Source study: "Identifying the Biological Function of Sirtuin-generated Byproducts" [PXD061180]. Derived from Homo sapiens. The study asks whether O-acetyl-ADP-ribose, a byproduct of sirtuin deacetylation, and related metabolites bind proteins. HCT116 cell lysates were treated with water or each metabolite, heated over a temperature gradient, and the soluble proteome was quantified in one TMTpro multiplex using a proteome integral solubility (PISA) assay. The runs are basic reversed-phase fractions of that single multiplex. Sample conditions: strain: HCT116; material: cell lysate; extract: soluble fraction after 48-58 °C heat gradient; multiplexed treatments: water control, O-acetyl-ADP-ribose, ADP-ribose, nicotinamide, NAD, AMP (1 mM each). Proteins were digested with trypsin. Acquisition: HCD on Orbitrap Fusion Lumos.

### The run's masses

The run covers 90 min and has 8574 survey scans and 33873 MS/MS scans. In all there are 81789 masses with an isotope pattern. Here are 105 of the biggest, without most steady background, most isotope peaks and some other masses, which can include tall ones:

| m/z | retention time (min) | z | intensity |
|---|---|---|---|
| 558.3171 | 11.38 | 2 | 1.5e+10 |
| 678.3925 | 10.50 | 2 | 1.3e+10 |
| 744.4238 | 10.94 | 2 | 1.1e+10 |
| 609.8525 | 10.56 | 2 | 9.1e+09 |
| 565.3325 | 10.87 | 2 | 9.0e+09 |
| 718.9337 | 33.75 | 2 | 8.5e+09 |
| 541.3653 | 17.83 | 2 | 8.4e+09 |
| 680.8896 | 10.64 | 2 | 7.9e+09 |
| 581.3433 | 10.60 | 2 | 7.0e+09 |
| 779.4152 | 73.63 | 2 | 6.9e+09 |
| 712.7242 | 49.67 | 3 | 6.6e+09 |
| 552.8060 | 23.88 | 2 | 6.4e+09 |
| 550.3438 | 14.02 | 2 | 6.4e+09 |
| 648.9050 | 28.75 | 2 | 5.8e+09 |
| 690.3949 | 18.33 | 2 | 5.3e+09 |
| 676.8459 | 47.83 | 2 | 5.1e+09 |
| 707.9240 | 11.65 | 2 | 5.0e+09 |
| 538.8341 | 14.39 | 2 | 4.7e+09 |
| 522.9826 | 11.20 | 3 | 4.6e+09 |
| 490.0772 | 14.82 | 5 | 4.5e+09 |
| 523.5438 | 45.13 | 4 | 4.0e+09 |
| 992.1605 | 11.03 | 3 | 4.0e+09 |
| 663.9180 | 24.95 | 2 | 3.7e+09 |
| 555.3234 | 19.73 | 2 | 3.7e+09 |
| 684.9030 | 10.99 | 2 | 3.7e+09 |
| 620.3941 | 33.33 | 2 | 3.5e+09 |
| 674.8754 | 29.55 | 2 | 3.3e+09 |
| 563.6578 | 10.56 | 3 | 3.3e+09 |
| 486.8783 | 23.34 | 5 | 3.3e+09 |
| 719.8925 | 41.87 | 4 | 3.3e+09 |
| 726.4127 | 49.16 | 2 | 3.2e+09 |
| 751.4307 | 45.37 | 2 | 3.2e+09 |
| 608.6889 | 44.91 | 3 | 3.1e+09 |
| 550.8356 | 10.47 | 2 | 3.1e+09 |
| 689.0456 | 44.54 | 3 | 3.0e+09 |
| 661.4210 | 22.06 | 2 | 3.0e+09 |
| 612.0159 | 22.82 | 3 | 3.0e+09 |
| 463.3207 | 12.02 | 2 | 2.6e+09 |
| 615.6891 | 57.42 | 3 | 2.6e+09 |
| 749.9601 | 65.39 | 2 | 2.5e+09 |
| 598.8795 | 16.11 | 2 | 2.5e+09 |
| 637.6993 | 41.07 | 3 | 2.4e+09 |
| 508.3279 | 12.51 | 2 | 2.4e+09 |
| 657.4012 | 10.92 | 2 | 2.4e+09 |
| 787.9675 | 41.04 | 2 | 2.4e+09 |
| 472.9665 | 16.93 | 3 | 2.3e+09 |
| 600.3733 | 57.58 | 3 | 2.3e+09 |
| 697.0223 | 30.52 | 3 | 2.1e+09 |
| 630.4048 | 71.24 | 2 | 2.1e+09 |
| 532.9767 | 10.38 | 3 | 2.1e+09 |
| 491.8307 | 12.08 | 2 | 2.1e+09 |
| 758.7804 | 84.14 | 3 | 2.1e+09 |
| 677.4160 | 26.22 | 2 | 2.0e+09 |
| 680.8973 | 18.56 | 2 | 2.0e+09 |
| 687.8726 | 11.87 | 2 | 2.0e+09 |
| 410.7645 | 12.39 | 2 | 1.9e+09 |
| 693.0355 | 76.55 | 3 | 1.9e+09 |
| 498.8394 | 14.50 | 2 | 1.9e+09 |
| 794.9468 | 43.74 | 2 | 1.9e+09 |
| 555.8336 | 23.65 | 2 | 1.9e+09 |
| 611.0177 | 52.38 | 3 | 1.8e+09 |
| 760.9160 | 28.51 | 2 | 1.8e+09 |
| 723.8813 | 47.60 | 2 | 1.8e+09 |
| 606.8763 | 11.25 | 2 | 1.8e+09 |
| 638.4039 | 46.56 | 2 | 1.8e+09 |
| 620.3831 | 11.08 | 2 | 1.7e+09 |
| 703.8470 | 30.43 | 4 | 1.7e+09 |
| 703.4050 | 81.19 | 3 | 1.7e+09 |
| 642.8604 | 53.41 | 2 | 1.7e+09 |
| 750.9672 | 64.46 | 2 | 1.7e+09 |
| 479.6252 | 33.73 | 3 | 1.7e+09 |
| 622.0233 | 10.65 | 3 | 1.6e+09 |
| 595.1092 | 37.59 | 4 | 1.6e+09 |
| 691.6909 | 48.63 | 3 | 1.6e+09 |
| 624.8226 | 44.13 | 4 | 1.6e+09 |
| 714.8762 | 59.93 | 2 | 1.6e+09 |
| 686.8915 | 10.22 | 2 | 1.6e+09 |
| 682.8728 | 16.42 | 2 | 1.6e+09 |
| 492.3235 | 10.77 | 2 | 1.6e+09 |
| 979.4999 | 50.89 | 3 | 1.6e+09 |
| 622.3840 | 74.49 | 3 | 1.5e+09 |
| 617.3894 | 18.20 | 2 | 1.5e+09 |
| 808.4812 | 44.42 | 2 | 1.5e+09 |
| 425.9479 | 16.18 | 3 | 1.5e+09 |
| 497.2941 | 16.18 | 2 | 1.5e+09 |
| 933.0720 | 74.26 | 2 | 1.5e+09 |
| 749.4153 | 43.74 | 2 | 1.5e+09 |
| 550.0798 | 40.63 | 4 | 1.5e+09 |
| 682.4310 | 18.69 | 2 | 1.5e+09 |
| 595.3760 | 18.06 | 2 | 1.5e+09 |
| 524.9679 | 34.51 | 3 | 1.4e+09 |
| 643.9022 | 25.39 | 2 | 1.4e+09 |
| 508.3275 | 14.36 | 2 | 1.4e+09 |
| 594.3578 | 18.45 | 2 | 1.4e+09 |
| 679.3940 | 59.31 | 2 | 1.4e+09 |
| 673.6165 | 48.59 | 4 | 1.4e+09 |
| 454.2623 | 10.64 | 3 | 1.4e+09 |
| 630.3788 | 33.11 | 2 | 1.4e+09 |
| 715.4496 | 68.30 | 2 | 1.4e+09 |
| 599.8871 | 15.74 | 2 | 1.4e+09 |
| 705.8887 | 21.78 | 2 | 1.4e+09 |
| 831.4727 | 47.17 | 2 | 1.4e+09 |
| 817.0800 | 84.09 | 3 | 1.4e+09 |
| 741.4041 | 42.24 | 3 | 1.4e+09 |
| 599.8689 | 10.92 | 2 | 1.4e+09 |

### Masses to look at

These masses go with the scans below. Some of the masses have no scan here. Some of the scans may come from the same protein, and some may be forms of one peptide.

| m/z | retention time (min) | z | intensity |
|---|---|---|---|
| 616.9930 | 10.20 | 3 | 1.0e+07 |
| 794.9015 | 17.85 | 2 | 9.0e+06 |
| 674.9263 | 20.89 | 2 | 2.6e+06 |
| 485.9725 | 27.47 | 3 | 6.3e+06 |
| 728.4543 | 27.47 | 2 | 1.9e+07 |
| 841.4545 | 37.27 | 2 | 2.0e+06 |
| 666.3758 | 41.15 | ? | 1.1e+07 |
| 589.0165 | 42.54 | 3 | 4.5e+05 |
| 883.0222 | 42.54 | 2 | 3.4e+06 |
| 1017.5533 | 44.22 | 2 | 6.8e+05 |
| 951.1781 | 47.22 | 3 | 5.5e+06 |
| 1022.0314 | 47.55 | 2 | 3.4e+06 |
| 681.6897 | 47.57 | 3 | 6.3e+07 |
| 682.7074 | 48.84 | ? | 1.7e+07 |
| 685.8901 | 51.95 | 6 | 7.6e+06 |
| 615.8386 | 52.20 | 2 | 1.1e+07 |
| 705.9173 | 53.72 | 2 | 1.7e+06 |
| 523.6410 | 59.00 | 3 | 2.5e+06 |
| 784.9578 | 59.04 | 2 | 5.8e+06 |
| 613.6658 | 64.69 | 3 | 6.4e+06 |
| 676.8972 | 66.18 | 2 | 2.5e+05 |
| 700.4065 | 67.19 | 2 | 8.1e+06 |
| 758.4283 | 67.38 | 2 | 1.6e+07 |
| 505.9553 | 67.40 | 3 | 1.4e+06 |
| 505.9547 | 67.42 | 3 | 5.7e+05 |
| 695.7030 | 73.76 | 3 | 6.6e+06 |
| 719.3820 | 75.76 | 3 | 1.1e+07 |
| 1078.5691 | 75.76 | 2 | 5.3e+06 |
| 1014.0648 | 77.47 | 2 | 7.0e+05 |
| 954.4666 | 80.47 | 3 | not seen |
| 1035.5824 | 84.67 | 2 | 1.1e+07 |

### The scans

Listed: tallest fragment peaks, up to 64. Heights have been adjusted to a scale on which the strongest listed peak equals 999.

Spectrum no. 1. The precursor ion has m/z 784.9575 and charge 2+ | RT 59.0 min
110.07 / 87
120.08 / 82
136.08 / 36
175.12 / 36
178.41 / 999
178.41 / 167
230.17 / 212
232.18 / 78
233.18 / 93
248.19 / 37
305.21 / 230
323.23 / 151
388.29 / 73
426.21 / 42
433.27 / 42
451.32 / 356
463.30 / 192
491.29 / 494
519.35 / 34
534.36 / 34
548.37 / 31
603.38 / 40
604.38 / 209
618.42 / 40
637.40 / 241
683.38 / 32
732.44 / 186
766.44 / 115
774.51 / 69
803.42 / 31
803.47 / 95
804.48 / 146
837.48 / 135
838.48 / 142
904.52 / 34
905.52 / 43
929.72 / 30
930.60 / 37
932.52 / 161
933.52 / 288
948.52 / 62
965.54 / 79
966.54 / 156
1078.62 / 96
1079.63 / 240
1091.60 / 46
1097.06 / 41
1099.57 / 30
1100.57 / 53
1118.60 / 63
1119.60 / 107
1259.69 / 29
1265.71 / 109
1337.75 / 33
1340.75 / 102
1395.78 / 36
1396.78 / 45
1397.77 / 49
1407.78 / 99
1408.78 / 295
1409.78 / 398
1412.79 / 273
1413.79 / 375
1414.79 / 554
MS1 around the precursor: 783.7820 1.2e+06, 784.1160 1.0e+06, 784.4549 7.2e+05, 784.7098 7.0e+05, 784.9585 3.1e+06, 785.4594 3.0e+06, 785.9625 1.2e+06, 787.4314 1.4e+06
Explained peaks:
whole tag: 305.21
y1: 451.32
a1: 463.30
b1: 491.29
b2: 604.38
y2: 637.40
b3: 732.44
y3: 766.44
b4: 803.47
y4: 837.48
y4 M+1: 838.48
a5: 904.52
b5: 932.52
y5-NH3: 948.52
y5: 965.54
y6: 1078.62
b6: 1118.60
Proposed peptides: {"(tmtpro)-WIQAEWK(tmtpro)": "99%"}
Source protein: Serine/threonine-protein kinase SMG1 (SMG1, Q96Q15)

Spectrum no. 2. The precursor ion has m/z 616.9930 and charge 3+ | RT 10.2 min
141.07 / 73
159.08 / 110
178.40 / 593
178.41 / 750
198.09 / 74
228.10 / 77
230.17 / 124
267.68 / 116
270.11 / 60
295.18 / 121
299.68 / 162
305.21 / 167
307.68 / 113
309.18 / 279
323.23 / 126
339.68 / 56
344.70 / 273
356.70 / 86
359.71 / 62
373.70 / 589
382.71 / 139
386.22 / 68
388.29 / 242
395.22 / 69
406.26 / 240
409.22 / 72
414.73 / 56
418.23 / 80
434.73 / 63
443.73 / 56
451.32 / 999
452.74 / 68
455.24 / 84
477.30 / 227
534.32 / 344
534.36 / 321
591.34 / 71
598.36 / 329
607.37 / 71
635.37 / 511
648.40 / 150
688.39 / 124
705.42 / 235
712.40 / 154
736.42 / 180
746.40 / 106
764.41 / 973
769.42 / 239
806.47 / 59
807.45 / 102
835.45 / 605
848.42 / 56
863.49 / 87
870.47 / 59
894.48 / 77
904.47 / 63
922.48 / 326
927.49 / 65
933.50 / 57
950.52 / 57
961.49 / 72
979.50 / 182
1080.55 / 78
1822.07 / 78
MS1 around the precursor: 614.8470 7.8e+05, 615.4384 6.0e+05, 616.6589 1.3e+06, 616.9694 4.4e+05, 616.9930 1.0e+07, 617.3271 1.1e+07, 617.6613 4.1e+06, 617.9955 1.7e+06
Explained peaks:
int GT-H2O: 141.07
int GT: 159.08
y2-CH4SO^2: 267.68
y2^2: 299.68
whole tag: 305.21
y3^2: 356.70
b1: 406.26
y1: 451.32
y6-H2O^2: 455.24
b2: 477.30
b3: 534.32
y2-CH4SO: 534.36
y2: 598.36
a4: 607.37
b4: 635.37
y3-CH4SO: 648.40
y4-CH4SO: 705.42
y3: 712.40
a5: 736.42
b5-H2O: 746.40
b5: 764.41
y4: 769.42
y5-CH4SO: 806.47
a6: 807.45
b6: 835.45
y6-CH4SO: 863.49
y5: 870.47
a7: 894.48
b7-H2O: 904.47
b7: 922.48
y6: 927.49
y7-CH4SO: 950.52
b8-H2O: 961.49
b8: 979.50
b9: 1080.55
Proposed peptides: {"(tmtpro)-TAGTEASGTGNM(ox)K(tmtpro)": "99%"}
Source protein: Glycogen phosphorylase, brain form (PYGB, P11216) (or a close relative)

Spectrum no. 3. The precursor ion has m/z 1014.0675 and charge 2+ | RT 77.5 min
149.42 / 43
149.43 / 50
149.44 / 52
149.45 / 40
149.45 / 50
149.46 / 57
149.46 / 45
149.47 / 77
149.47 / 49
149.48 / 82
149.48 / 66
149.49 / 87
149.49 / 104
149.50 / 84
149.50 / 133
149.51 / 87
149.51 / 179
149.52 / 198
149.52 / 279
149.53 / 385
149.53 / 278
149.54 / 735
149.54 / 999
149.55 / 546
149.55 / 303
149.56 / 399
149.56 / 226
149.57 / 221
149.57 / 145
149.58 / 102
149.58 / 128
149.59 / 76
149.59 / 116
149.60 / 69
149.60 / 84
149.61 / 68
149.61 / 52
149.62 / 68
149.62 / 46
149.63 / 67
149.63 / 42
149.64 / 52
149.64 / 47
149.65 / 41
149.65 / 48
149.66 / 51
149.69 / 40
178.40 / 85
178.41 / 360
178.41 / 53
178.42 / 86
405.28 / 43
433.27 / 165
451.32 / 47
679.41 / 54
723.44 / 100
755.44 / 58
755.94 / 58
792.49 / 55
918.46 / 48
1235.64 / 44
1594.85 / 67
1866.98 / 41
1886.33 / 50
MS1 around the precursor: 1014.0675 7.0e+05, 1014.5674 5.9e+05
Explained peaks:
a1: 405.28
b1: 433.27
y1: 451.32
y4: 679.41
y5: 792.49
b5: 918.46
b8: 1235.64
y12: 1594.85
Proposed peptides: {"(tmtpro)-QPWSDFAVLNGGK(tmtpro)": "90%"}
Source protein: Amyloid beta precursor protein binding family B member 2 (APBB2, Q92870)

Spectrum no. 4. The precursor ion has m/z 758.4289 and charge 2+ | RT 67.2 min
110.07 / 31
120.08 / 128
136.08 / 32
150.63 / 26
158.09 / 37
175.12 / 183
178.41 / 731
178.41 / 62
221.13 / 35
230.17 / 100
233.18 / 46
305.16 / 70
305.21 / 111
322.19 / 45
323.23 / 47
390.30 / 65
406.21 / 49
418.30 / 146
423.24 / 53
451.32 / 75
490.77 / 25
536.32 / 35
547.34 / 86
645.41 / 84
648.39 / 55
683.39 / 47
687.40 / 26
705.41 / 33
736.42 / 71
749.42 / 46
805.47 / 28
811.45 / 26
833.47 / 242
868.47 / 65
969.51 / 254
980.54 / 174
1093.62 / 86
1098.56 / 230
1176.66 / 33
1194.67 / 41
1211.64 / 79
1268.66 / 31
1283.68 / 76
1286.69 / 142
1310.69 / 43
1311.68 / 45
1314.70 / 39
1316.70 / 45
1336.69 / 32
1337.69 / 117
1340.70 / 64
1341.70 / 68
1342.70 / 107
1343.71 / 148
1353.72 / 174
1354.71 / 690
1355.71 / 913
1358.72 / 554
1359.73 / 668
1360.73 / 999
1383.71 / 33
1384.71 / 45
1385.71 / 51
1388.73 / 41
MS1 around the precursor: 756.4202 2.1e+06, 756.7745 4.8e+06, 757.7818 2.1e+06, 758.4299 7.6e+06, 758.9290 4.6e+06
Explained peaks:
immonium F: 120.08
y1-NH3: 158.09
y1: 175.12
y2-NH3: 305.16
whole tag: 305.21
y2: 322.19
a1: 390.30
y3-NH3: 406.21
b1: 418.30
y3: 423.24
y4: 536.32
b2: 547.34
b3: 648.39
y5: 683.39
b4-H2O: 687.40
b4: 705.41
precursor-H2O^2: 749.42
a5: 805.47
y6: 811.45
b5: 833.47
y7: 868.47
y8: 969.51
b6: 980.54
b7: 1093.62
y9: 1098.56
b8-H2O: 1176.66
b8: 1194.67
Proposed peptides: {"(tmtpro)-LETGQFLTFR": "99%"}
Source protein: Ubiquitin-like modifier-activating enzyme 6 (UBA6, A0AVT1)

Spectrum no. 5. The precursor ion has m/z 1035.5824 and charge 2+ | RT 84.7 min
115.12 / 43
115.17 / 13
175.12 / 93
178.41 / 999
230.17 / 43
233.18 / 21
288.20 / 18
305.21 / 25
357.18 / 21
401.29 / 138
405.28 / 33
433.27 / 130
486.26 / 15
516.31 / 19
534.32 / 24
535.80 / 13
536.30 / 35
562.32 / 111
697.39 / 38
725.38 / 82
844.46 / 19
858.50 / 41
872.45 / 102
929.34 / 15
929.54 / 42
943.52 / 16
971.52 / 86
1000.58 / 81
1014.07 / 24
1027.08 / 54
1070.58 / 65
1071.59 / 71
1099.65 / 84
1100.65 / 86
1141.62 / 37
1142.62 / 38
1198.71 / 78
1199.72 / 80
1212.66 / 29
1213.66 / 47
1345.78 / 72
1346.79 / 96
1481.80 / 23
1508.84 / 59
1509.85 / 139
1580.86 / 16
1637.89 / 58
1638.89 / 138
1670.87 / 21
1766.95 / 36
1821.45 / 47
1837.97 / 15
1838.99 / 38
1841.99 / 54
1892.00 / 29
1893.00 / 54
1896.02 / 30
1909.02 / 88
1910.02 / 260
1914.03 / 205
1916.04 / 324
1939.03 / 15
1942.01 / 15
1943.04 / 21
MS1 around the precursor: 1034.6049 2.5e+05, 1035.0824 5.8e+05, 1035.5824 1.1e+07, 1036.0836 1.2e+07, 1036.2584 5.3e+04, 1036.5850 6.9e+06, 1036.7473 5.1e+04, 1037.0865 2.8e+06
Explained peaks:
y1: 175.12
y2: 288.20
whole tag: 305.21
int LQD: 357.18
y3: 401.29
a1: 405.28
b1: 433.27
y4: 516.31
a2: 534.32
b2: 562.32
a3: 697.39
b3: 725.38
a4: 844.46
y7: 858.50
b4: 872.45
y8: 929.54
a5: 943.52
b5: 971.52
y9: 1000.58
precursor-NH3^2: 1027.08
b6: 1070.58
b6 M+1: 1071.59
y10: 1099.65
y10 M+1: 1100.65
b7: 1141.62
b7 M+1: 1142.62
y11: 1198.71
y11 M+1: 1199.72
b8: 1212.66
y12: 1345.78
y12 M+1: 1346.79
y13: 1508.84
y14: 1637.89
Proposed peptides: {"(tmtpro)-QEYFVVAATLQDIIR": "99%"}
Source protein: Glycogen phosphorylase, brain form (PYGB, P11216) (or a close relative)

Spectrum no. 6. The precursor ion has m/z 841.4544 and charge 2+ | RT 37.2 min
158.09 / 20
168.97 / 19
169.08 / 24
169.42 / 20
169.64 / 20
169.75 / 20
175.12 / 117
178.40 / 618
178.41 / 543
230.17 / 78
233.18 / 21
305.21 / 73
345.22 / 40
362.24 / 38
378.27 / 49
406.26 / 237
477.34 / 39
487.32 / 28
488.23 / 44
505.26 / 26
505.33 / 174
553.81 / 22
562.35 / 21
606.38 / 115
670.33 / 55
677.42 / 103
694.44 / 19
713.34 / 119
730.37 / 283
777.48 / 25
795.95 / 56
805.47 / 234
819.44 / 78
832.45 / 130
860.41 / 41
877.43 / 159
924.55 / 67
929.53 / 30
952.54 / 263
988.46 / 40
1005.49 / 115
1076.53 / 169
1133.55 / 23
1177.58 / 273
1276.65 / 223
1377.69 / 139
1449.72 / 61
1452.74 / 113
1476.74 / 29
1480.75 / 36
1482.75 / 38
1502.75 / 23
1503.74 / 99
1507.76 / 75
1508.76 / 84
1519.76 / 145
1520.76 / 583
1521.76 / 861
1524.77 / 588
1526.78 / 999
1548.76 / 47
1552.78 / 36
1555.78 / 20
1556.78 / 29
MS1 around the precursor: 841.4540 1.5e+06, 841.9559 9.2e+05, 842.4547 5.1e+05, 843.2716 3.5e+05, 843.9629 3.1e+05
Explained peaks:
y1-NH3: 158.09
y1: 175.12
whole tag: 305.21
y3: 345.22
a1: 378.27
b1: 406.26
a2: 477.34
b2-H2O: 487.32
y4-NH3: 488.23
y4: 505.26
b2: 505.33
b3: 606.38
b4: 677.42
y7-NH3: 713.34
y7: 730.37
a5: 777.48
b5: 805.47
precursor-H2O^2: 832.45
y8-NH3: 860.41
y8: 877.43
a6: 924.55
b6: 952.54
y9-NH3: 988.46
y9: 1005.49
y10: 1076.53
y11: 1177.58
y12: 1276.65
Proposed peptides: {"(tmtpro)-TVTAQFPGAC(cam)GLR": "99%"}
Source protein: TAR DNA-binding protein 43 (TARDBP, Q13148)

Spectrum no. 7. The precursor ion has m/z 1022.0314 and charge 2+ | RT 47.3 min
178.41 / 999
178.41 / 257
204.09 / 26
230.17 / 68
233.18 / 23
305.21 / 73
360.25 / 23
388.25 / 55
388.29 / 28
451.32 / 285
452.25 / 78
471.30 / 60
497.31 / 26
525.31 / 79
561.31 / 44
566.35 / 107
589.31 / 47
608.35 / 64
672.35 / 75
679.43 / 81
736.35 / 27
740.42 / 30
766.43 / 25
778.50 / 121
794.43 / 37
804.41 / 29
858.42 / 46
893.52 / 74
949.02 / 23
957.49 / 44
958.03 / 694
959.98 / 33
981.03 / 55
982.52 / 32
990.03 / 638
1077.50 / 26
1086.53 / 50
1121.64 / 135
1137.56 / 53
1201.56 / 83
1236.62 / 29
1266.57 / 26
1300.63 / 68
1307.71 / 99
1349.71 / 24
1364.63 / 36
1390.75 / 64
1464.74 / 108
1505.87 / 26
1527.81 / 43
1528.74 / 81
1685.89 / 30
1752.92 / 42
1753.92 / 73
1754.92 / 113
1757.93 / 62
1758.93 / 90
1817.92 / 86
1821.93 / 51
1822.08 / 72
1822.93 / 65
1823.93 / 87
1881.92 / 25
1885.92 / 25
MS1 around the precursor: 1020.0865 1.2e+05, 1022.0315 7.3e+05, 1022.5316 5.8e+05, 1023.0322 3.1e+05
Explained peaks:
whole tag: 305.21
y1: 451.32
b1: 452.25
b2-CH4SO: 525.31
y2: 566.35
b2: 589.31
b3-CH4SO: 672.35
y3: 679.43
b3: 736.35
y4: 778.50
b4-CH4SO: 858.42
y5: 893.52
b5-CH4SO: 957.49
precursor-CH4SO^2: 990.03
b6-CH4SO: 1086.53
y7: 1121.64
b7-CH4SO: 1201.56
b8-CH4SO: 1300.63
y8: 1307.71
b8: 1364.63
y9-CH4SO: 1390.75
y10-CH4SO: 1527.81
b10-CH4SO: 1528.74
Proposed peptides: {"(tmtpro)-M(ox)HM(ox)WVEDVLDK(tmtpro)": "99%"}
Source protein: Prenylcysteine oxidase 1 (PCYOX1, Q9UHG3)

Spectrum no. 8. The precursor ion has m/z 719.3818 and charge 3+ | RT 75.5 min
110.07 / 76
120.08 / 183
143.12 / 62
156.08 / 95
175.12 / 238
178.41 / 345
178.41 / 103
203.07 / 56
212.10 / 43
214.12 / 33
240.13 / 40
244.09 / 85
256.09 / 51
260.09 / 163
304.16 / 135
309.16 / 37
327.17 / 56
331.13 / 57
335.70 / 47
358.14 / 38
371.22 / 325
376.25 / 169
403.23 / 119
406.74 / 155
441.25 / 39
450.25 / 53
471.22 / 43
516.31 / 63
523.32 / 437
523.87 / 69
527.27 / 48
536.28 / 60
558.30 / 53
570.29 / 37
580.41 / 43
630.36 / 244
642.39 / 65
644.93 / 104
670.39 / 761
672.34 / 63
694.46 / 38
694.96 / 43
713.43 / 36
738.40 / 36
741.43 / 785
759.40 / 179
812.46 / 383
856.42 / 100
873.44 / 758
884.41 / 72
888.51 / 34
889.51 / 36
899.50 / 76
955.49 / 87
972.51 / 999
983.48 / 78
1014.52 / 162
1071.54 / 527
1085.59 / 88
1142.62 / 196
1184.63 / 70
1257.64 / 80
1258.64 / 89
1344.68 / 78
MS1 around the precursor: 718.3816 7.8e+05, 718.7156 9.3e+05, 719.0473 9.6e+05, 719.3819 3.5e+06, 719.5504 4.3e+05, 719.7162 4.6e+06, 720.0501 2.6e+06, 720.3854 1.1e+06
Explained peaks:
immonium F: 120.08
y1: 175.12
int SD: 203.07
int VN: 214.12
int NE: 244.09
int SDG: 260.09
y2: 304.16
int ASDG: 331.13
int NEN: 358.14
b1: 376.25
y3: 403.23
int NENL: 471.22
y4: 516.31
b2: 523.32
y5: 630.36
a3: 642.39
b3: 670.39
a4: 713.43
b4: 741.43
y6: 759.40
b5: 812.46
y7-NH3: 856.42
y7: 873.44
b6: 899.50
y8-NH3: 955.49
y8: 972.51
b7: 1014.52
b8: 1071.54
y9: 1085.59
y10: 1142.62
b9: 1184.63
y11: 1257.64
y11 M+1: 1258.64
y12: 1344.68
Proposed peptides: {"(tmtpro)-AFFAASDGIVNENLVER": "99%"}
Source protein: Ribonucleoside-diphosphate reductase subunit M2 B (RRM2B, Q7LG56) (or a close relative)

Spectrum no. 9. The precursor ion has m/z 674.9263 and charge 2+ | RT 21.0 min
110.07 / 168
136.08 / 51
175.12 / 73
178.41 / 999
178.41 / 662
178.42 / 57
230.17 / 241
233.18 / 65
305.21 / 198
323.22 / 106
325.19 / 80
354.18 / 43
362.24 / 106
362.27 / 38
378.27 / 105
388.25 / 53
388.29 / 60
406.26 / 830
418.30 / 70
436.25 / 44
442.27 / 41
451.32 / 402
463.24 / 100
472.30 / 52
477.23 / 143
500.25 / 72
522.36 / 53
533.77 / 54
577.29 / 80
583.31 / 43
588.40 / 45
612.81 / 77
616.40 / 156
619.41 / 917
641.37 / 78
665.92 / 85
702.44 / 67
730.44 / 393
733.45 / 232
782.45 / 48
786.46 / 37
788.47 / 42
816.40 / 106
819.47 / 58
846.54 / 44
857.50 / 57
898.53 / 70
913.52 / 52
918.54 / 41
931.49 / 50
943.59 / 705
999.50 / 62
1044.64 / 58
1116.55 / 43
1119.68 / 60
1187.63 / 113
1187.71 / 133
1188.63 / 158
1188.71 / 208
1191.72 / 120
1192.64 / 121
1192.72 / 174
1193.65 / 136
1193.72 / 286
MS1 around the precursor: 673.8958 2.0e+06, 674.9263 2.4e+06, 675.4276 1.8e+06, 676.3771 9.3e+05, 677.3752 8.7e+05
Explained peaks:
whole tag: 305.21
int PLN: 325.19
a1: 378.27
b1: 406.26
y1: 451.32
y6^2: 472.30
y2: 522.36
a3: 588.40
b3: 616.40
y3: 619.41
precursor-H2O^2: 665.92
a4: 702.44
b4: 730.44
y4: 733.45
y5: 846.54
b6: 898.53
y6: 943.59
Proposed peptides: {"(tmtpro)-TPLNPAK(tmtpro)": "99%"}
Source protein: Serine/threonine-protein kinase SMG1 (SMG1, Q96Q15)

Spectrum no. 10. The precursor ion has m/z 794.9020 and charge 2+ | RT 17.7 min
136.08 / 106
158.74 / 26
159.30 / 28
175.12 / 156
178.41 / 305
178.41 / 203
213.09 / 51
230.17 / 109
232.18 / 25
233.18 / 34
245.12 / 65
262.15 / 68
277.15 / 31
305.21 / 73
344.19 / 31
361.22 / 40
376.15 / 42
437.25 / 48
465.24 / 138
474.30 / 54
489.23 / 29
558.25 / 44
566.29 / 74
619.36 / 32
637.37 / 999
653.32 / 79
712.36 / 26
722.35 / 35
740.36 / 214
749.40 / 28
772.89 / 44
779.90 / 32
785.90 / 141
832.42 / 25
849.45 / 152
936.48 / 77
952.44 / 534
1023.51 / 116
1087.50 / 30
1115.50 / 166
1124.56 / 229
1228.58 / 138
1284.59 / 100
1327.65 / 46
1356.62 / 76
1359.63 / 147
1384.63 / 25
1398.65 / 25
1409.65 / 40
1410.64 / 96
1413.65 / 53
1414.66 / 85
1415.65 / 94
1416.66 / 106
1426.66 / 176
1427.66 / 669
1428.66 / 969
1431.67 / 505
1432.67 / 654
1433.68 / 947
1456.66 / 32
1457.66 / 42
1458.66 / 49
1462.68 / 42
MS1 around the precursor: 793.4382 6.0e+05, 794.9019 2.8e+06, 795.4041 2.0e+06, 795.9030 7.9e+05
Explained peaks:
immonium Y: 136.08
y1: 175.12
y2-NH3: 245.12
y2: 262.15
whole tag: 305.21
y3-NH3: 344.19
y3: 361.22
int PDY: 376.15
a1: 437.25
b1: 465.24
y4: 474.30
int PDYL: 489.23
b2: 566.29
y5-H2O: 619.36
y5: 637.37
b3: 653.32
a4: 712.36
b4-H2O: 722.35
b4: 740.36
precursor-H2O^2: 785.90
y7-NH3: 832.42
y7: 849.45
y8: 936.48
b6: 952.44
y9: 1023.51
a7: 1087.50
b7: 1115.50
y10: 1124.56
b8: 1228.58
b9: 1327.65
Proposed peptides: {"(tmtpro)-C(cam)TSSPDYLVSR": "99%"}
Source protein: Huntingtin-interacting protein 1-related protein (HIP1R, O75146)

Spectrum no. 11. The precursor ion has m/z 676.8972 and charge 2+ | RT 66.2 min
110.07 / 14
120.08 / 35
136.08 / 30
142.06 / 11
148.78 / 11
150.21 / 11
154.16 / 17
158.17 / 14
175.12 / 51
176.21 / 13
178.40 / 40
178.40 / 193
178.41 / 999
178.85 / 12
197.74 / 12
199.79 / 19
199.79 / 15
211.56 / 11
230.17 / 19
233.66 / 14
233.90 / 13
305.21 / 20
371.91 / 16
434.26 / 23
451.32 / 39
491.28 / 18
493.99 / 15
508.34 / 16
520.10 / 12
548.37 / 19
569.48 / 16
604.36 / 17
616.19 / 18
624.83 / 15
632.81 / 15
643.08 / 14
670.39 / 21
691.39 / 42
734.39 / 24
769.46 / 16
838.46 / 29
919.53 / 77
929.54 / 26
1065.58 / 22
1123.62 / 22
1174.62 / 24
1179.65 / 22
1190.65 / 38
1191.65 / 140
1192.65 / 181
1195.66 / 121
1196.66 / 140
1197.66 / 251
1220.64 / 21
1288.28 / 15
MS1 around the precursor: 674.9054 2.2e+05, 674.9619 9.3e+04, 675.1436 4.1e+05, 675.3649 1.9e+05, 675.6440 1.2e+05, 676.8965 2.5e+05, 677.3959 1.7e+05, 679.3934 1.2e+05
Explained peaks:
immonium F: 120.08
y1: 175.12
whole tag: 305.21
b1: 434.26
b2: 491.28
b3: 604.36
b4: 691.39
b5: 838.46
y9: 919.53
b8: 1065.58
Proposed peptides: {"(tmtpro)-EGLSFLGGLR": "90%"}
Source protein: Rab11 family-interacting protein 1 (RAB11FIP1, Q6WKZ4)

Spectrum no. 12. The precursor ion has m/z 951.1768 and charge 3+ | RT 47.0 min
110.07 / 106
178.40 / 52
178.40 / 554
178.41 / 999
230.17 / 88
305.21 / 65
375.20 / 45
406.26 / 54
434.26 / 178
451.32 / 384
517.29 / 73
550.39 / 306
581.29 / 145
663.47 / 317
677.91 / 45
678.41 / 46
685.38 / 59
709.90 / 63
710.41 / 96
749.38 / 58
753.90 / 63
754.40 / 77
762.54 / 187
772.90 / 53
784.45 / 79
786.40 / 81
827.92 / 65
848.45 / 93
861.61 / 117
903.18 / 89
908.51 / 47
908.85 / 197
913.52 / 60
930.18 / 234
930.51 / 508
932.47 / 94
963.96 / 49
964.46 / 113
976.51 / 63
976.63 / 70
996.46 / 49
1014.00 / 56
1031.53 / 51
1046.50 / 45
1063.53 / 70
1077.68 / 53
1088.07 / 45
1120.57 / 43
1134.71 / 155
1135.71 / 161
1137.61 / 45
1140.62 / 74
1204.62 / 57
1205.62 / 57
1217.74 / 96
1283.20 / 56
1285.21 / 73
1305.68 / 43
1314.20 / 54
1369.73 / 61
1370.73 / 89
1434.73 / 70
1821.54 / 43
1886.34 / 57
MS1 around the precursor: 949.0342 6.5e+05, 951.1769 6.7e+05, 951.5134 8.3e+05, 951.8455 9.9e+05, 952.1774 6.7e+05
Explained peaks:
immonium H: 110.07
whole tag: 305.21
a1: 406.26
b1: 434.26
y1: 451.32
b2-CH4SO: 517.29
y2: 550.39
b2: 581.29
y3: 663.47
y10-CH4SO^2: 677.91
y10-CH4SO^2 M+1: 678.41
b4-CH4SO: 685.38
y10^2: 709.90
y10^2 M+1: 710.41
b4: 749.38
y4: 762.54
b5-CH4SO: 784.45
b5: 848.45
y5: 861.61
b6: 976.51
y6: 976.63
y7: 1077.68
y8: 1134.71
y8 M+1: 1135.71
b8-CH4SO: 1140.62
b8: 1204.62
b8 M+1: 1205.62
y9-CH4SO: 1217.74
b10-CH4SO: 1369.73
b10-CH4SO M+1: 1370.73
Proposed peptides: {"(tmtpro)-EM(ox)PAVQLDTQHM(ox)GTDVVIVK(tmtpro)": "99%"}
Source protein: SPRY domain-containing protein 7 (SPRYD7, Q5W111)

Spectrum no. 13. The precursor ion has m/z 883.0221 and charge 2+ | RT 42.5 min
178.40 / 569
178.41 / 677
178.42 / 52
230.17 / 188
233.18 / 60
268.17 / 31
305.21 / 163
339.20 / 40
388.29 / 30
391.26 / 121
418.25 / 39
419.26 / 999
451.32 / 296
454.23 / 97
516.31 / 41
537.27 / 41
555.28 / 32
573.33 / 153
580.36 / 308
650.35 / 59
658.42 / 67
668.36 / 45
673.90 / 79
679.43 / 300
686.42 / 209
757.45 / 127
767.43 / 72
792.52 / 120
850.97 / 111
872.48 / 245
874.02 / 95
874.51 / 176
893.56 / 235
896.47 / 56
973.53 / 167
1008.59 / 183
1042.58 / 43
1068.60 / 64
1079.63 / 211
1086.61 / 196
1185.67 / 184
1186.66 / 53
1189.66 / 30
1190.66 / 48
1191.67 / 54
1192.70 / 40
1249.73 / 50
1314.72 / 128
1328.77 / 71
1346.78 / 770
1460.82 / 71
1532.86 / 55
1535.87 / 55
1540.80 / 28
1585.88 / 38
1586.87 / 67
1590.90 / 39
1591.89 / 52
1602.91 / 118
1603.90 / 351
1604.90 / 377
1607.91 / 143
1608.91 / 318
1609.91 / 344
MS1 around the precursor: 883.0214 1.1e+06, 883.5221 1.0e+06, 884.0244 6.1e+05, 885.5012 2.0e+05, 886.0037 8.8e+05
Explained peaks:
int PGL: 268.17
whole tag: 305.21
int PGLA: 339.20
a1: 391.26
b1: 419.26
y1: 451.32
int PGLAD: 454.23
b2: 516.31
int PGLADT: 555.28
b3: 573.33
y2: 580.36
a4: 658.42
y10^2: 673.90
y3: 679.43
b4: 686.42
b5: 757.45
y4: 792.52
b6: 872.48
precursor-H2O^2: 874.02
precursor-NH3^2: 874.51
y5: 893.56
b7: 973.53
y6: 1008.59
b8-H2O: 1068.60
y7: 1079.63
b8: 1086.61
b9: 1185.67
y8: 1192.70
y9: 1249.73
b10: 1314.72
y10-H2O: 1328.77
y10: 1346.78
Proposed peptides: {"(tmtpro)-NPGLADTIVEK(tmtpro)": "99%"}
Source protein: Glycogen phosphorylase, brain form (PYGB, P11216)

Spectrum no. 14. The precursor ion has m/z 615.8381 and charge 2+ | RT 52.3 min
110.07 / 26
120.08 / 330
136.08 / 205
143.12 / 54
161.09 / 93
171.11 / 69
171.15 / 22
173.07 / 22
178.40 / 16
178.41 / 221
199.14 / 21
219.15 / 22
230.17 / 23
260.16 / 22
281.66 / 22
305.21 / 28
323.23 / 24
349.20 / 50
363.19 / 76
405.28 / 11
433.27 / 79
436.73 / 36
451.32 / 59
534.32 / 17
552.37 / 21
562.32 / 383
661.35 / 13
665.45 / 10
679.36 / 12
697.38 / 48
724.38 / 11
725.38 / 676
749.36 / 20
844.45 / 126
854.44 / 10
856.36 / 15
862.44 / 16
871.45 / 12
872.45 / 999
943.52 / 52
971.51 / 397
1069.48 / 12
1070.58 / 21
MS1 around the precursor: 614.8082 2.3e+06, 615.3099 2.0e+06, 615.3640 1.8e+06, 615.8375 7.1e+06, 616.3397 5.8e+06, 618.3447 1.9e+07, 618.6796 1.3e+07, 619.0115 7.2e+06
Relative to scan 5, this peptide measures about 839.49 Da lighter. Shared peaks include that scan's b1, b2, b3, b4, b5 and b6. Shifted by that mass: that scan's y9 to 161.09 (y2 here), y10 to 260.16 (y3 here).
Explained peaks:
immonium F: 120.08
immonium Y: 136.08
int VA-CO: 143.12
y2: 161.09
int VA: 171.11
int VV-CO: 171.15
int VV: 199.14
y3: 260.16
whole tag: 305.21
a1: 405.28
b1: 433.27
a2: 534.32
b2: 562.32
a3: 697.38
b3: 725.38
a4: 844.45
b4-H2O: 854.44
b4: 872.45
a5: 943.52
b5: 971.51
b6: 1070.58
Proposed peptides: {"(tmtpro)-QEYFVVAA": "99%"}
Source protein: Glycogen phosphorylase, brain form (PYGB, P11216) (or a close relative)

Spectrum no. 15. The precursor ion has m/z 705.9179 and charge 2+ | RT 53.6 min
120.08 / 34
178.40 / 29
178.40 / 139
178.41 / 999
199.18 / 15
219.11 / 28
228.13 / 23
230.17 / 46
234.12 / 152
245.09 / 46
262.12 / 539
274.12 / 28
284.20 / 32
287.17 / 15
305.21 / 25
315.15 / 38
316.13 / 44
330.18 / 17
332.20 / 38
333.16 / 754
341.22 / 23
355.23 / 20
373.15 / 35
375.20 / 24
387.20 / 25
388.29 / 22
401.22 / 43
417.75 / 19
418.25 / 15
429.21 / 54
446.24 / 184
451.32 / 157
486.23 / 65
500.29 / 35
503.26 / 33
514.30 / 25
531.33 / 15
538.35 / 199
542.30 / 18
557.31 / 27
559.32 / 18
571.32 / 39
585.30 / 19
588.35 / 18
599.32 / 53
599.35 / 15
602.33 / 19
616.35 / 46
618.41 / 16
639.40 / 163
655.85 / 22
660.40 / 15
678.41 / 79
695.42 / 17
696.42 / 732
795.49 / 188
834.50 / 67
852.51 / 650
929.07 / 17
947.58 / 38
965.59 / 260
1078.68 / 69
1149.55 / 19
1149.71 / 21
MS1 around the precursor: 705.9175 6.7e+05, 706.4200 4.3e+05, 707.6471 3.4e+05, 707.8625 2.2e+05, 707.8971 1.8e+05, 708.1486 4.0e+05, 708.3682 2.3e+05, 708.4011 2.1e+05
Explained peaks:
immonium F: 120.08
int FA: 219.11
a2: 234.12
b2-NH3: 245.09
b2: 262.12
int LLG: 284.20
whole tag: 305.21
b3-H2O: 315.15
b3-NH3: 316.13
int FAL: 332.20
b3: 333.16
int ALLG: 355.23
y6-H2O^2: 417.75
y6-NH3^2: 418.25
b4-NH3: 429.21
b4: 446.24
y1: 451.32
y8-NH3^2: 531.33
y2: 538.35
b5-NH3: 542.30
b5: 559.32
a6: 588.35
b6-NH3: 599.32
b6: 616.35
y3: 639.40
y4-H2O: 678.41
y4: 696.42
y5: 795.49
y6-H2O: 834.50
y6: 852.51
y7-H2O: 947.58
y7: 965.59
y8: 1078.68
y9: 1149.71
Proposed peptides: {"NFALLGVGTSK(tmtpro)": "99%"}
Source protein: Ubiquitin-like modifier-activating enzyme 6 (UBA6, A0AVT1)

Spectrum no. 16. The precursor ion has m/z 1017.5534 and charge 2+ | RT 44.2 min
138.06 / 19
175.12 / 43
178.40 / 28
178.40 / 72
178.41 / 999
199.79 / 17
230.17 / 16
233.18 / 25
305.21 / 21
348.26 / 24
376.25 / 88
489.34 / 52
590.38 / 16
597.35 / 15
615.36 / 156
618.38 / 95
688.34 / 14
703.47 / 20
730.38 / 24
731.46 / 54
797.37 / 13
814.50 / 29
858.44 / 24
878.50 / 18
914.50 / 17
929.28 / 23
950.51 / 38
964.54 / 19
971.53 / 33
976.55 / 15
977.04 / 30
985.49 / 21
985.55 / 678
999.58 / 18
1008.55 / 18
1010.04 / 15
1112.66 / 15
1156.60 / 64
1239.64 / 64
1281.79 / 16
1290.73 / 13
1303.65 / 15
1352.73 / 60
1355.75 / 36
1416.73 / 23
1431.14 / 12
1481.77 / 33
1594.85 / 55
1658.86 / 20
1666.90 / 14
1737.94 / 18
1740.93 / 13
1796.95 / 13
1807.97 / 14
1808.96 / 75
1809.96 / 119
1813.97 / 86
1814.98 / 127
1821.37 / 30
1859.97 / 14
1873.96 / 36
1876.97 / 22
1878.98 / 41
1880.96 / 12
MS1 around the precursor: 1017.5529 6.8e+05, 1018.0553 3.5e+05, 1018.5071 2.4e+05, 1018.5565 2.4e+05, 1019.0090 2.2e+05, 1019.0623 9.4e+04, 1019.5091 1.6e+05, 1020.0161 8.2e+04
Explained peaks:
y1: 175.12
whole tag: 305.21
a1: 348.26
b1: 376.25
b2: 489.34
a3: 590.38
y5: 615.36
b3: 618.38
a4: 703.47
y6: 730.38
b4: 731.46
b5-CH4SO: 814.50
y7: 858.44
b5: 878.50
y8: 971.53
precursor-CH4SO^2: 985.55
b7-CH4SO: 999.58
precursor-H2O^2: 1008.55
b8-CH4SO: 1112.66
y10: 1156.60
y11-CH4SO: 1239.64
y11: 1303.65
y12-CH4SO: 1352.73
b10-CH4SO: 1355.75
y12: 1416.73
y13-CH4SO: 1481.77
y14-CH4SO: 1594.85
y14: 1658.86
b14: 1859.97
Proposed peptides: {"(tmtpro)-ALELM(ox)GQLQDQQALR": "99%"}
Source protein: Huntingtin-interacting protein 1-related protein (HIP1R, O75146)

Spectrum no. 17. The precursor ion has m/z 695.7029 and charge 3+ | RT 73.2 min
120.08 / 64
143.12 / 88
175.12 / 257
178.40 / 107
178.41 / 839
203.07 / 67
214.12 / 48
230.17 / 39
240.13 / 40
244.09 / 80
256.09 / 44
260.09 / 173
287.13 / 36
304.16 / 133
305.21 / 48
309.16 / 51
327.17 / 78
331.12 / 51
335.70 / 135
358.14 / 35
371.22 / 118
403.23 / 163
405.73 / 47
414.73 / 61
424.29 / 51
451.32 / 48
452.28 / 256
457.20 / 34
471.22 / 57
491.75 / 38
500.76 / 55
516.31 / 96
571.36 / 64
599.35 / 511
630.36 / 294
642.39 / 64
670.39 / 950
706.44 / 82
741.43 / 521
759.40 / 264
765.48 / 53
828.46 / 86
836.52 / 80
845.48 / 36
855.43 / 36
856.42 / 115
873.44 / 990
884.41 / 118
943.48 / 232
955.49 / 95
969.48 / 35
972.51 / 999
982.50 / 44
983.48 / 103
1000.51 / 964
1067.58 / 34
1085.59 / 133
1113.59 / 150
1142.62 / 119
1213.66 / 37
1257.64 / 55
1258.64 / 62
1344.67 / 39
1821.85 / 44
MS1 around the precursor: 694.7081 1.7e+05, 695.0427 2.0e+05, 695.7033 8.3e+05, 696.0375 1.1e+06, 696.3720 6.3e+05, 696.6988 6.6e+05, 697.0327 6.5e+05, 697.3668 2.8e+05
Compared with scan 8, this peptide measures about 71.04 Da lighter. Recurring here: that scan's y5, y6, y7, y8, y9, y10, y11 and y12. Moved by the same mass: scan 8's b2 to 452.28 (b1 here), b3 to 599.35 (b2 here), b4 to 670.39 (b3 here), b5 to 741.43 (b4 here), b6 to 828.46 (b5 here).
Explained peaks:
immonium F: 120.08
y1: 175.12
int SD: 203.07
int VN: 214.12
int NE: 244.09
int SDG: 260.09
y2-NH3: 287.13
y2: 304.16
whole tag: 305.21
int ASDG: 331.12
int NEN: 358.14
y3: 403.23
a1: 424.29
b1: 452.28
int VNEN: 457.20
int NENL: 471.22
y4: 516.31
a2: 571.36
b2: 599.35
y5: 630.36
a3: 642.39
b3: 670.39
b4: 741.43
y6: 759.40
b5: 828.46
y7-H2O: 855.43
y7-NH3: 856.42
y7: 873.44
b6: 943.48
y8-NH3: 955.49
y8: 972.51
b7-H2O: 982.50
b7: 1000.51
y9-H2O: 1067.58
y9: 1085.59
b8: 1113.59
y10: 1142.62
y11: 1257.64
y11 M+1: 1258.64
y12: 1344.67
Proposed peptides: {"(tmtpro)-FFAASDGIVNENLVER": "99%"}
Source protein: Ribonucleoside-diphosphate reductase subunit M2 B (RRM2B, Q7LG56) (or a close relative)

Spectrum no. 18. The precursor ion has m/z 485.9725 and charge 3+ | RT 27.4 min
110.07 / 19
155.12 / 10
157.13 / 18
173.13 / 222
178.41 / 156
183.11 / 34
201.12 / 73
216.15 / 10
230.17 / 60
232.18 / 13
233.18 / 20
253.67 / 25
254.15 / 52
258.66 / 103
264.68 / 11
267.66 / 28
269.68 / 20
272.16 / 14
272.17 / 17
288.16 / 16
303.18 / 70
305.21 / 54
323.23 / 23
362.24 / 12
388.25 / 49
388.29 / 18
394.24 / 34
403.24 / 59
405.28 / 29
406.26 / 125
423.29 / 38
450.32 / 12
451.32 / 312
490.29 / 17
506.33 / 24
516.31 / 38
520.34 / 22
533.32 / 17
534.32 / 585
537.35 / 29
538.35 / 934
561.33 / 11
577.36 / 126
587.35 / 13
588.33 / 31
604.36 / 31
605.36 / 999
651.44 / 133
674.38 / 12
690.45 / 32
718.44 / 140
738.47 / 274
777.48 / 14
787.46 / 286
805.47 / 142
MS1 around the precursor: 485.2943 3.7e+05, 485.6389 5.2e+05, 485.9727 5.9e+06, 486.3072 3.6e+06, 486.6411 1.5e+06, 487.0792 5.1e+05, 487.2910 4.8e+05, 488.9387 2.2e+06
Explained peaks:
int IS-CO: 173.13
int IS-H2O: 183.11
int IS: 201.12
int AIS-H2O: 254.15
y2^2: 269.68
int AIS: 272.16
int SIS: 288.16
whole tag: 305.21
b1: 406.26
y1: 451.32
a2: 506.33
b2-H2O: 516.31
y2-H2O: 520.34
b2: 534.32
y2: 538.35
a3: 577.36
b3-H2O: 587.35
b3-NH3: 588.33
b3: 605.36
y3: 651.44
a4: 690.45
b4: 718.44
y4: 738.47
a5: 777.48
b5-H2O: 787.46
b5: 805.47
Proposed peptides: {"(tmtpro)-TQAISISK(tmtpro)": "99%"}
Source protein: Huntingtin-interacting protein 1-related protein (HIP1R, O75146)

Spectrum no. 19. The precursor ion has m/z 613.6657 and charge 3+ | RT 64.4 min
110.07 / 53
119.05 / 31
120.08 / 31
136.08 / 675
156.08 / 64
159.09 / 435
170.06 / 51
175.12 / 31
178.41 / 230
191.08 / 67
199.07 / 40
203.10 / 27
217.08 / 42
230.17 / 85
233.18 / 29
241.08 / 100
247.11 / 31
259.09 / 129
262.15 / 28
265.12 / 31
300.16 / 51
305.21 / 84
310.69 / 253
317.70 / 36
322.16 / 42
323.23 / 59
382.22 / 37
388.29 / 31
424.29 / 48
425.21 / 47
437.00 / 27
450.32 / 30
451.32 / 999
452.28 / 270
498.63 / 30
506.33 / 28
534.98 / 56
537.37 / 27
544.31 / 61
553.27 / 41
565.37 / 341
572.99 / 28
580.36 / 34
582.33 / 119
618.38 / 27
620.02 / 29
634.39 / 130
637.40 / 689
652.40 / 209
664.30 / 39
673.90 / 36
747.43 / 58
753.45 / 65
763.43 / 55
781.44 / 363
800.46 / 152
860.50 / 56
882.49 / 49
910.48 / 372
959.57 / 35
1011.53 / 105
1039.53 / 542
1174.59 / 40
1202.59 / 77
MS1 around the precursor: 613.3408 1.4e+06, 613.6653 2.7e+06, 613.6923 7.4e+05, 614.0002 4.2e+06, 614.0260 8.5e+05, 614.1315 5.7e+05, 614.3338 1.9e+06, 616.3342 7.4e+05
Explained peaks:
immonium F: 120.08
immonium Y: 136.08
immonium W: 159.09
int SE-H2O: 199.07
int SE: 217.08
int EE-H2O: 241.08
int EE: 259.09
whole tag: 305.21
y2-NH3^2: 310.69
a1: 424.29
y1: 451.32
b1: 452.28
a2: 537.37
b2: 565.37
b3-H2O: 634.39
y2: 637.40
b3: 652.40
a4: 753.45
b4-H2O: 763.43
b4: 781.44
y3: 800.46
a5: 882.49
b5: 910.48
a6: 1011.53
b6: 1039.53
a7: 1174.59
b7: 1202.59
Proposed peptides: {"(tmtpro)-FLSEEEYWK(tmtpro)": "99%"}
Source protein: Cyclin-C (CCNC, P24863)

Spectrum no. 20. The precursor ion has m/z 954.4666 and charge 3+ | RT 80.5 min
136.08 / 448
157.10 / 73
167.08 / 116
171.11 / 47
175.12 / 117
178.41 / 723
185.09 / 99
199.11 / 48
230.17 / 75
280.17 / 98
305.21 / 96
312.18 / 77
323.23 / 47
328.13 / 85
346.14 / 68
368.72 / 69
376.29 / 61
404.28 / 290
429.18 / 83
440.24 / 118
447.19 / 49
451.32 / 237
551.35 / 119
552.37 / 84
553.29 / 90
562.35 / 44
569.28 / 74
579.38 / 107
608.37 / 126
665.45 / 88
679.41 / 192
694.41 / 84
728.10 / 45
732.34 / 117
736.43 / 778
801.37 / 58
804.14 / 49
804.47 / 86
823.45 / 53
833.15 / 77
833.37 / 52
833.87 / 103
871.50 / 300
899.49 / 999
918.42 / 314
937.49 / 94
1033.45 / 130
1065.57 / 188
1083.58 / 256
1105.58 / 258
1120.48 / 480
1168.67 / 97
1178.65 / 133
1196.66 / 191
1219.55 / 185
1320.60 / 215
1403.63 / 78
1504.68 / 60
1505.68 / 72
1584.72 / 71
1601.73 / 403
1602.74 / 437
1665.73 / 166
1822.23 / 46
Explained peaks:
immonium Y: 136.08
int PS-CO: 157.10
int PS-H2O: 167.08
int PT-CO: 171.11
y1: 175.12
int PS: 185.09
int PT: 199.11
whole tag: 305.21
y2: 312.18
int PTM(ox)-H2O: 328.13
int PTM(ox): 346.14
a1: 376.29
b1: 404.28
y3: 440.24
int PTM(ox)T: 447.19
b2: 551.35
y4: 569.28
b3: 608.37
b4: 679.41
y5: 732.34
b5: 736.43
y13-CH4SO^2: 801.37
y13^2: 833.37
y13^2 M+1: 833.87
a6: 871.50
b6: 899.49
y6: 918.42
y7: 1033.45
b8-H2O: 1065.57
b8: 1083.58
y8: 1120.48
a9: 1168.67
b9-H2O: 1178.65
b9: 1196.66
y9: 1219.55
y10: 1320.60
y11-CH4SO: 1403.63
y12-CH4SO: 1504.68
y12-CH4SO M+1: 1505.68
y13-CH4SO: 1601.73
y13-CH4SO M+1: 1602.74
y13: 1665.73
Proposed peptides: {"(tmtpro)-VFGAGYPSLPTM(ox)TVSDWYEQHR": "99%"}
Source protein: Immunoglobulin-binding protein 1 (IGBP1, P78318)

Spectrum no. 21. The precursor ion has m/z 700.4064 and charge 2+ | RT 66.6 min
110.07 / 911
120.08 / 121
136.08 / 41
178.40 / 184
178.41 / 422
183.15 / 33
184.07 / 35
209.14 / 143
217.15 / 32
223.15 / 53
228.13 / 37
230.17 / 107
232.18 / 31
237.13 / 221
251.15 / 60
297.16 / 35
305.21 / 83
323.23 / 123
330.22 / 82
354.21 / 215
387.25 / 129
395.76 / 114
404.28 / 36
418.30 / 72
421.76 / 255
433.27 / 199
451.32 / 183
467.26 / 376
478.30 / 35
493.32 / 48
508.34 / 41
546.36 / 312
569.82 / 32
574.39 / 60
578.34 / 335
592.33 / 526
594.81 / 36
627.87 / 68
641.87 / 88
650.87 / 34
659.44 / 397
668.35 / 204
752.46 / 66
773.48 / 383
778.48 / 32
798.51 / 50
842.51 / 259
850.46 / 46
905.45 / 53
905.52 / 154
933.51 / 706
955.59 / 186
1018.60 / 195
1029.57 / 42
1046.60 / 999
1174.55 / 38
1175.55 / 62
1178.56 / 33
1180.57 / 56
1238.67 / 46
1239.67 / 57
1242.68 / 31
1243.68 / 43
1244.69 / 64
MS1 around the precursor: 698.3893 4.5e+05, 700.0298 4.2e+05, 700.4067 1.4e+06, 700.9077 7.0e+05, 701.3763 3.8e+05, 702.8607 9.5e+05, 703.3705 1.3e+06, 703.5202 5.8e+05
Explained peaks:
immonium H: 110.07
int HV-CO: 209.14
y2: 217.15
int LH-CO: 223.15
int LN: 228.13
int HV: 237.13
int LH: 251.15
whole tag: 305.21
y3: 354.21
b1: 433.27
b2: 546.36
b7^2: 592.33
b8^2: 641.87
b3: 659.44
b4: 773.48
a5: 905.52
b5: 933.51
a6: 1018.60
b6-NH3: 1029.57
b6: 1046.60
Proposed peptides: {"(tmtpro)-QLLNC(cam)LHVV": "99%"}
Source protein: Glycogen phosphorylase, brain form (PYGB, P11216)

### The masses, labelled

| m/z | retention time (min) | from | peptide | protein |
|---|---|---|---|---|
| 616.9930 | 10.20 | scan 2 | (tmtpro)-TAGTEASGTGNM(ox)K(tmtpro) | PYGB (or a close relative) |
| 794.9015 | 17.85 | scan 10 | (tmtpro)-C(cam)TSSPDYLVSR | HIP1R |
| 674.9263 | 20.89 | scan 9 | (tmtpro)-TPLNPAK(tmtpro) | SMG1 |
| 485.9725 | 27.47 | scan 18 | (tmtpro)-TQAISISK(tmtpro) | HIP1R |
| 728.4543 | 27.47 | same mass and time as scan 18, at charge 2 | (tmtpro)-TQAISISK(tmtpro) | HIP1R |
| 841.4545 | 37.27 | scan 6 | (tmtpro)-TVTAQFPGAC(cam)GLR | TARDBP |
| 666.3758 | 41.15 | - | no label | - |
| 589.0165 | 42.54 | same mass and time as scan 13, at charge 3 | (tmtpro)-NPGLADTIVEK(tmtpro) | PYGB |
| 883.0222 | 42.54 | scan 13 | (tmtpro)-NPGLADTIVEK(tmtpro) | PYGB |
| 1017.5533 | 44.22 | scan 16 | (tmtpro)-ALELM(ox)GQLQDQQALR | HIP1R |
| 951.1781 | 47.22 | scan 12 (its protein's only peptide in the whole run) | (tmtpro)-EM(ox)PAVQLDTQHM(ox)GTDVVIVK(tmtpro) | SPRYD7 (rests on one peptide) |
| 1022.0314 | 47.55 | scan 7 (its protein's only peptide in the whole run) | (tmtpro)-M(ox)HM(ox)WVEDVLDK(tmtpro) | PCYOX1 (rests on one peptide) |
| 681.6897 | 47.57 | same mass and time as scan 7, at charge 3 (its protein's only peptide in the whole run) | (tmtpro)-M(ox)HM(ox)WVEDVLDK(tmtpro) | PCYOX1 (rests on one peptide) |
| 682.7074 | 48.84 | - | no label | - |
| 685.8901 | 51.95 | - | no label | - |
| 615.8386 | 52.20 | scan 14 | (tmtpro)-QEYFVVAA | PYGB (or a close relative) |
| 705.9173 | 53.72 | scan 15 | NFALLGVGTSK(tmtpro) | UBA6 |
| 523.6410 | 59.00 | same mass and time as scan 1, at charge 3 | (tmtpro)-WIQAEWK(tmtpro) | SMG1 |
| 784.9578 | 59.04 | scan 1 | (tmtpro)-WIQAEWK(tmtpro) | SMG1 |
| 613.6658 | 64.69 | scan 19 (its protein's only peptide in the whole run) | (tmtpro)-FLSEEEYWK(tmtpro) | CCNC (rests on one peptide) |
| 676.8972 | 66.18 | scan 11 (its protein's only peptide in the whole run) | (tmtpro)-EGLSFLGGLR | RAB11FIP1 (rests on one peptide) |
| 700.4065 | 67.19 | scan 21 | (tmtpro)-QLLNC(cam)LHVV | PYGB |
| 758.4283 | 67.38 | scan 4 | (tmtpro)-LETGQFLTFR | UBA6 |
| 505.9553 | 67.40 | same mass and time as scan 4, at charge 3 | (tmtpro)-LETGQFLTFR | UBA6 |
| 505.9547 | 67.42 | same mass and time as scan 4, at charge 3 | (tmtpro)-LETGQFLTFR | UBA6 |
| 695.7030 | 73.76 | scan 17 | (tmtpro)-FFAASDGIVNENLVER | RRM2B (or a close relative) |
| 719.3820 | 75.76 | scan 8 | (tmtpro)-AFFAASDGIVNENLVER | RRM2B (or a close relative) |
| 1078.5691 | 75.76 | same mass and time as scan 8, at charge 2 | (tmtpro)-AFFAASDGIVNENLVER | RRM2B (or a close relative) |
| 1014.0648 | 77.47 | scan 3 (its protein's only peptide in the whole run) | (tmtpro)-QPWSDFAVLNGGK(tmtpro) | APBB2 (rests on one peptide) |
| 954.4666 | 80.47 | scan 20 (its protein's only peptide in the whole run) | (tmtpro)-VFGAGYPSLPTM(ox)TVSDWYEQHR | IGBP1 (rests on one peptide) |
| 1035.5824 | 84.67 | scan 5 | (tmtpro)-QEYFVVAATLQDIIR | PYGB (or a close relative) |

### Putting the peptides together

- Scans 1 and 9: 2 peptides of Serine/threonine-protein kinase SMG1 (SMG1, Q96Q15). These scans cover residues 1531-1537 and 2057-2063 of its 3661 residues.
- Scans 2, 5, 13, 14 and 21: 5 peptides of Glycogen phosphorylase, brain form (PYGB, P11216). These scans cover residues 296-310, 497-507, 577-585 and 669-681 of its 843 residues. 3 of the peptides could also come from a close relative.
- Scans 4 and 15: 2 peptides of Ubiquitin-like modifier-activating enzyme 6 (UBA6, A0AVT1). These scans cover residues 239-248 and 478-488 of its 1052 residues.
- Scans 8 and 17: 2 peptides of Ribonucleoside-diphosphate reductase subunit M2 B (RRM2B, Q7LG56). These scans cover residues 94-110 of its 351 residues. Each could also come from a close relative.
- Scans 10, 16 and 18: 3 peptides of Huntingtin-interacting protein 1-related protein (HIP1R, O75146). These scans cover residues 30-37, 650-660 and 732-746 of its 1068 residues.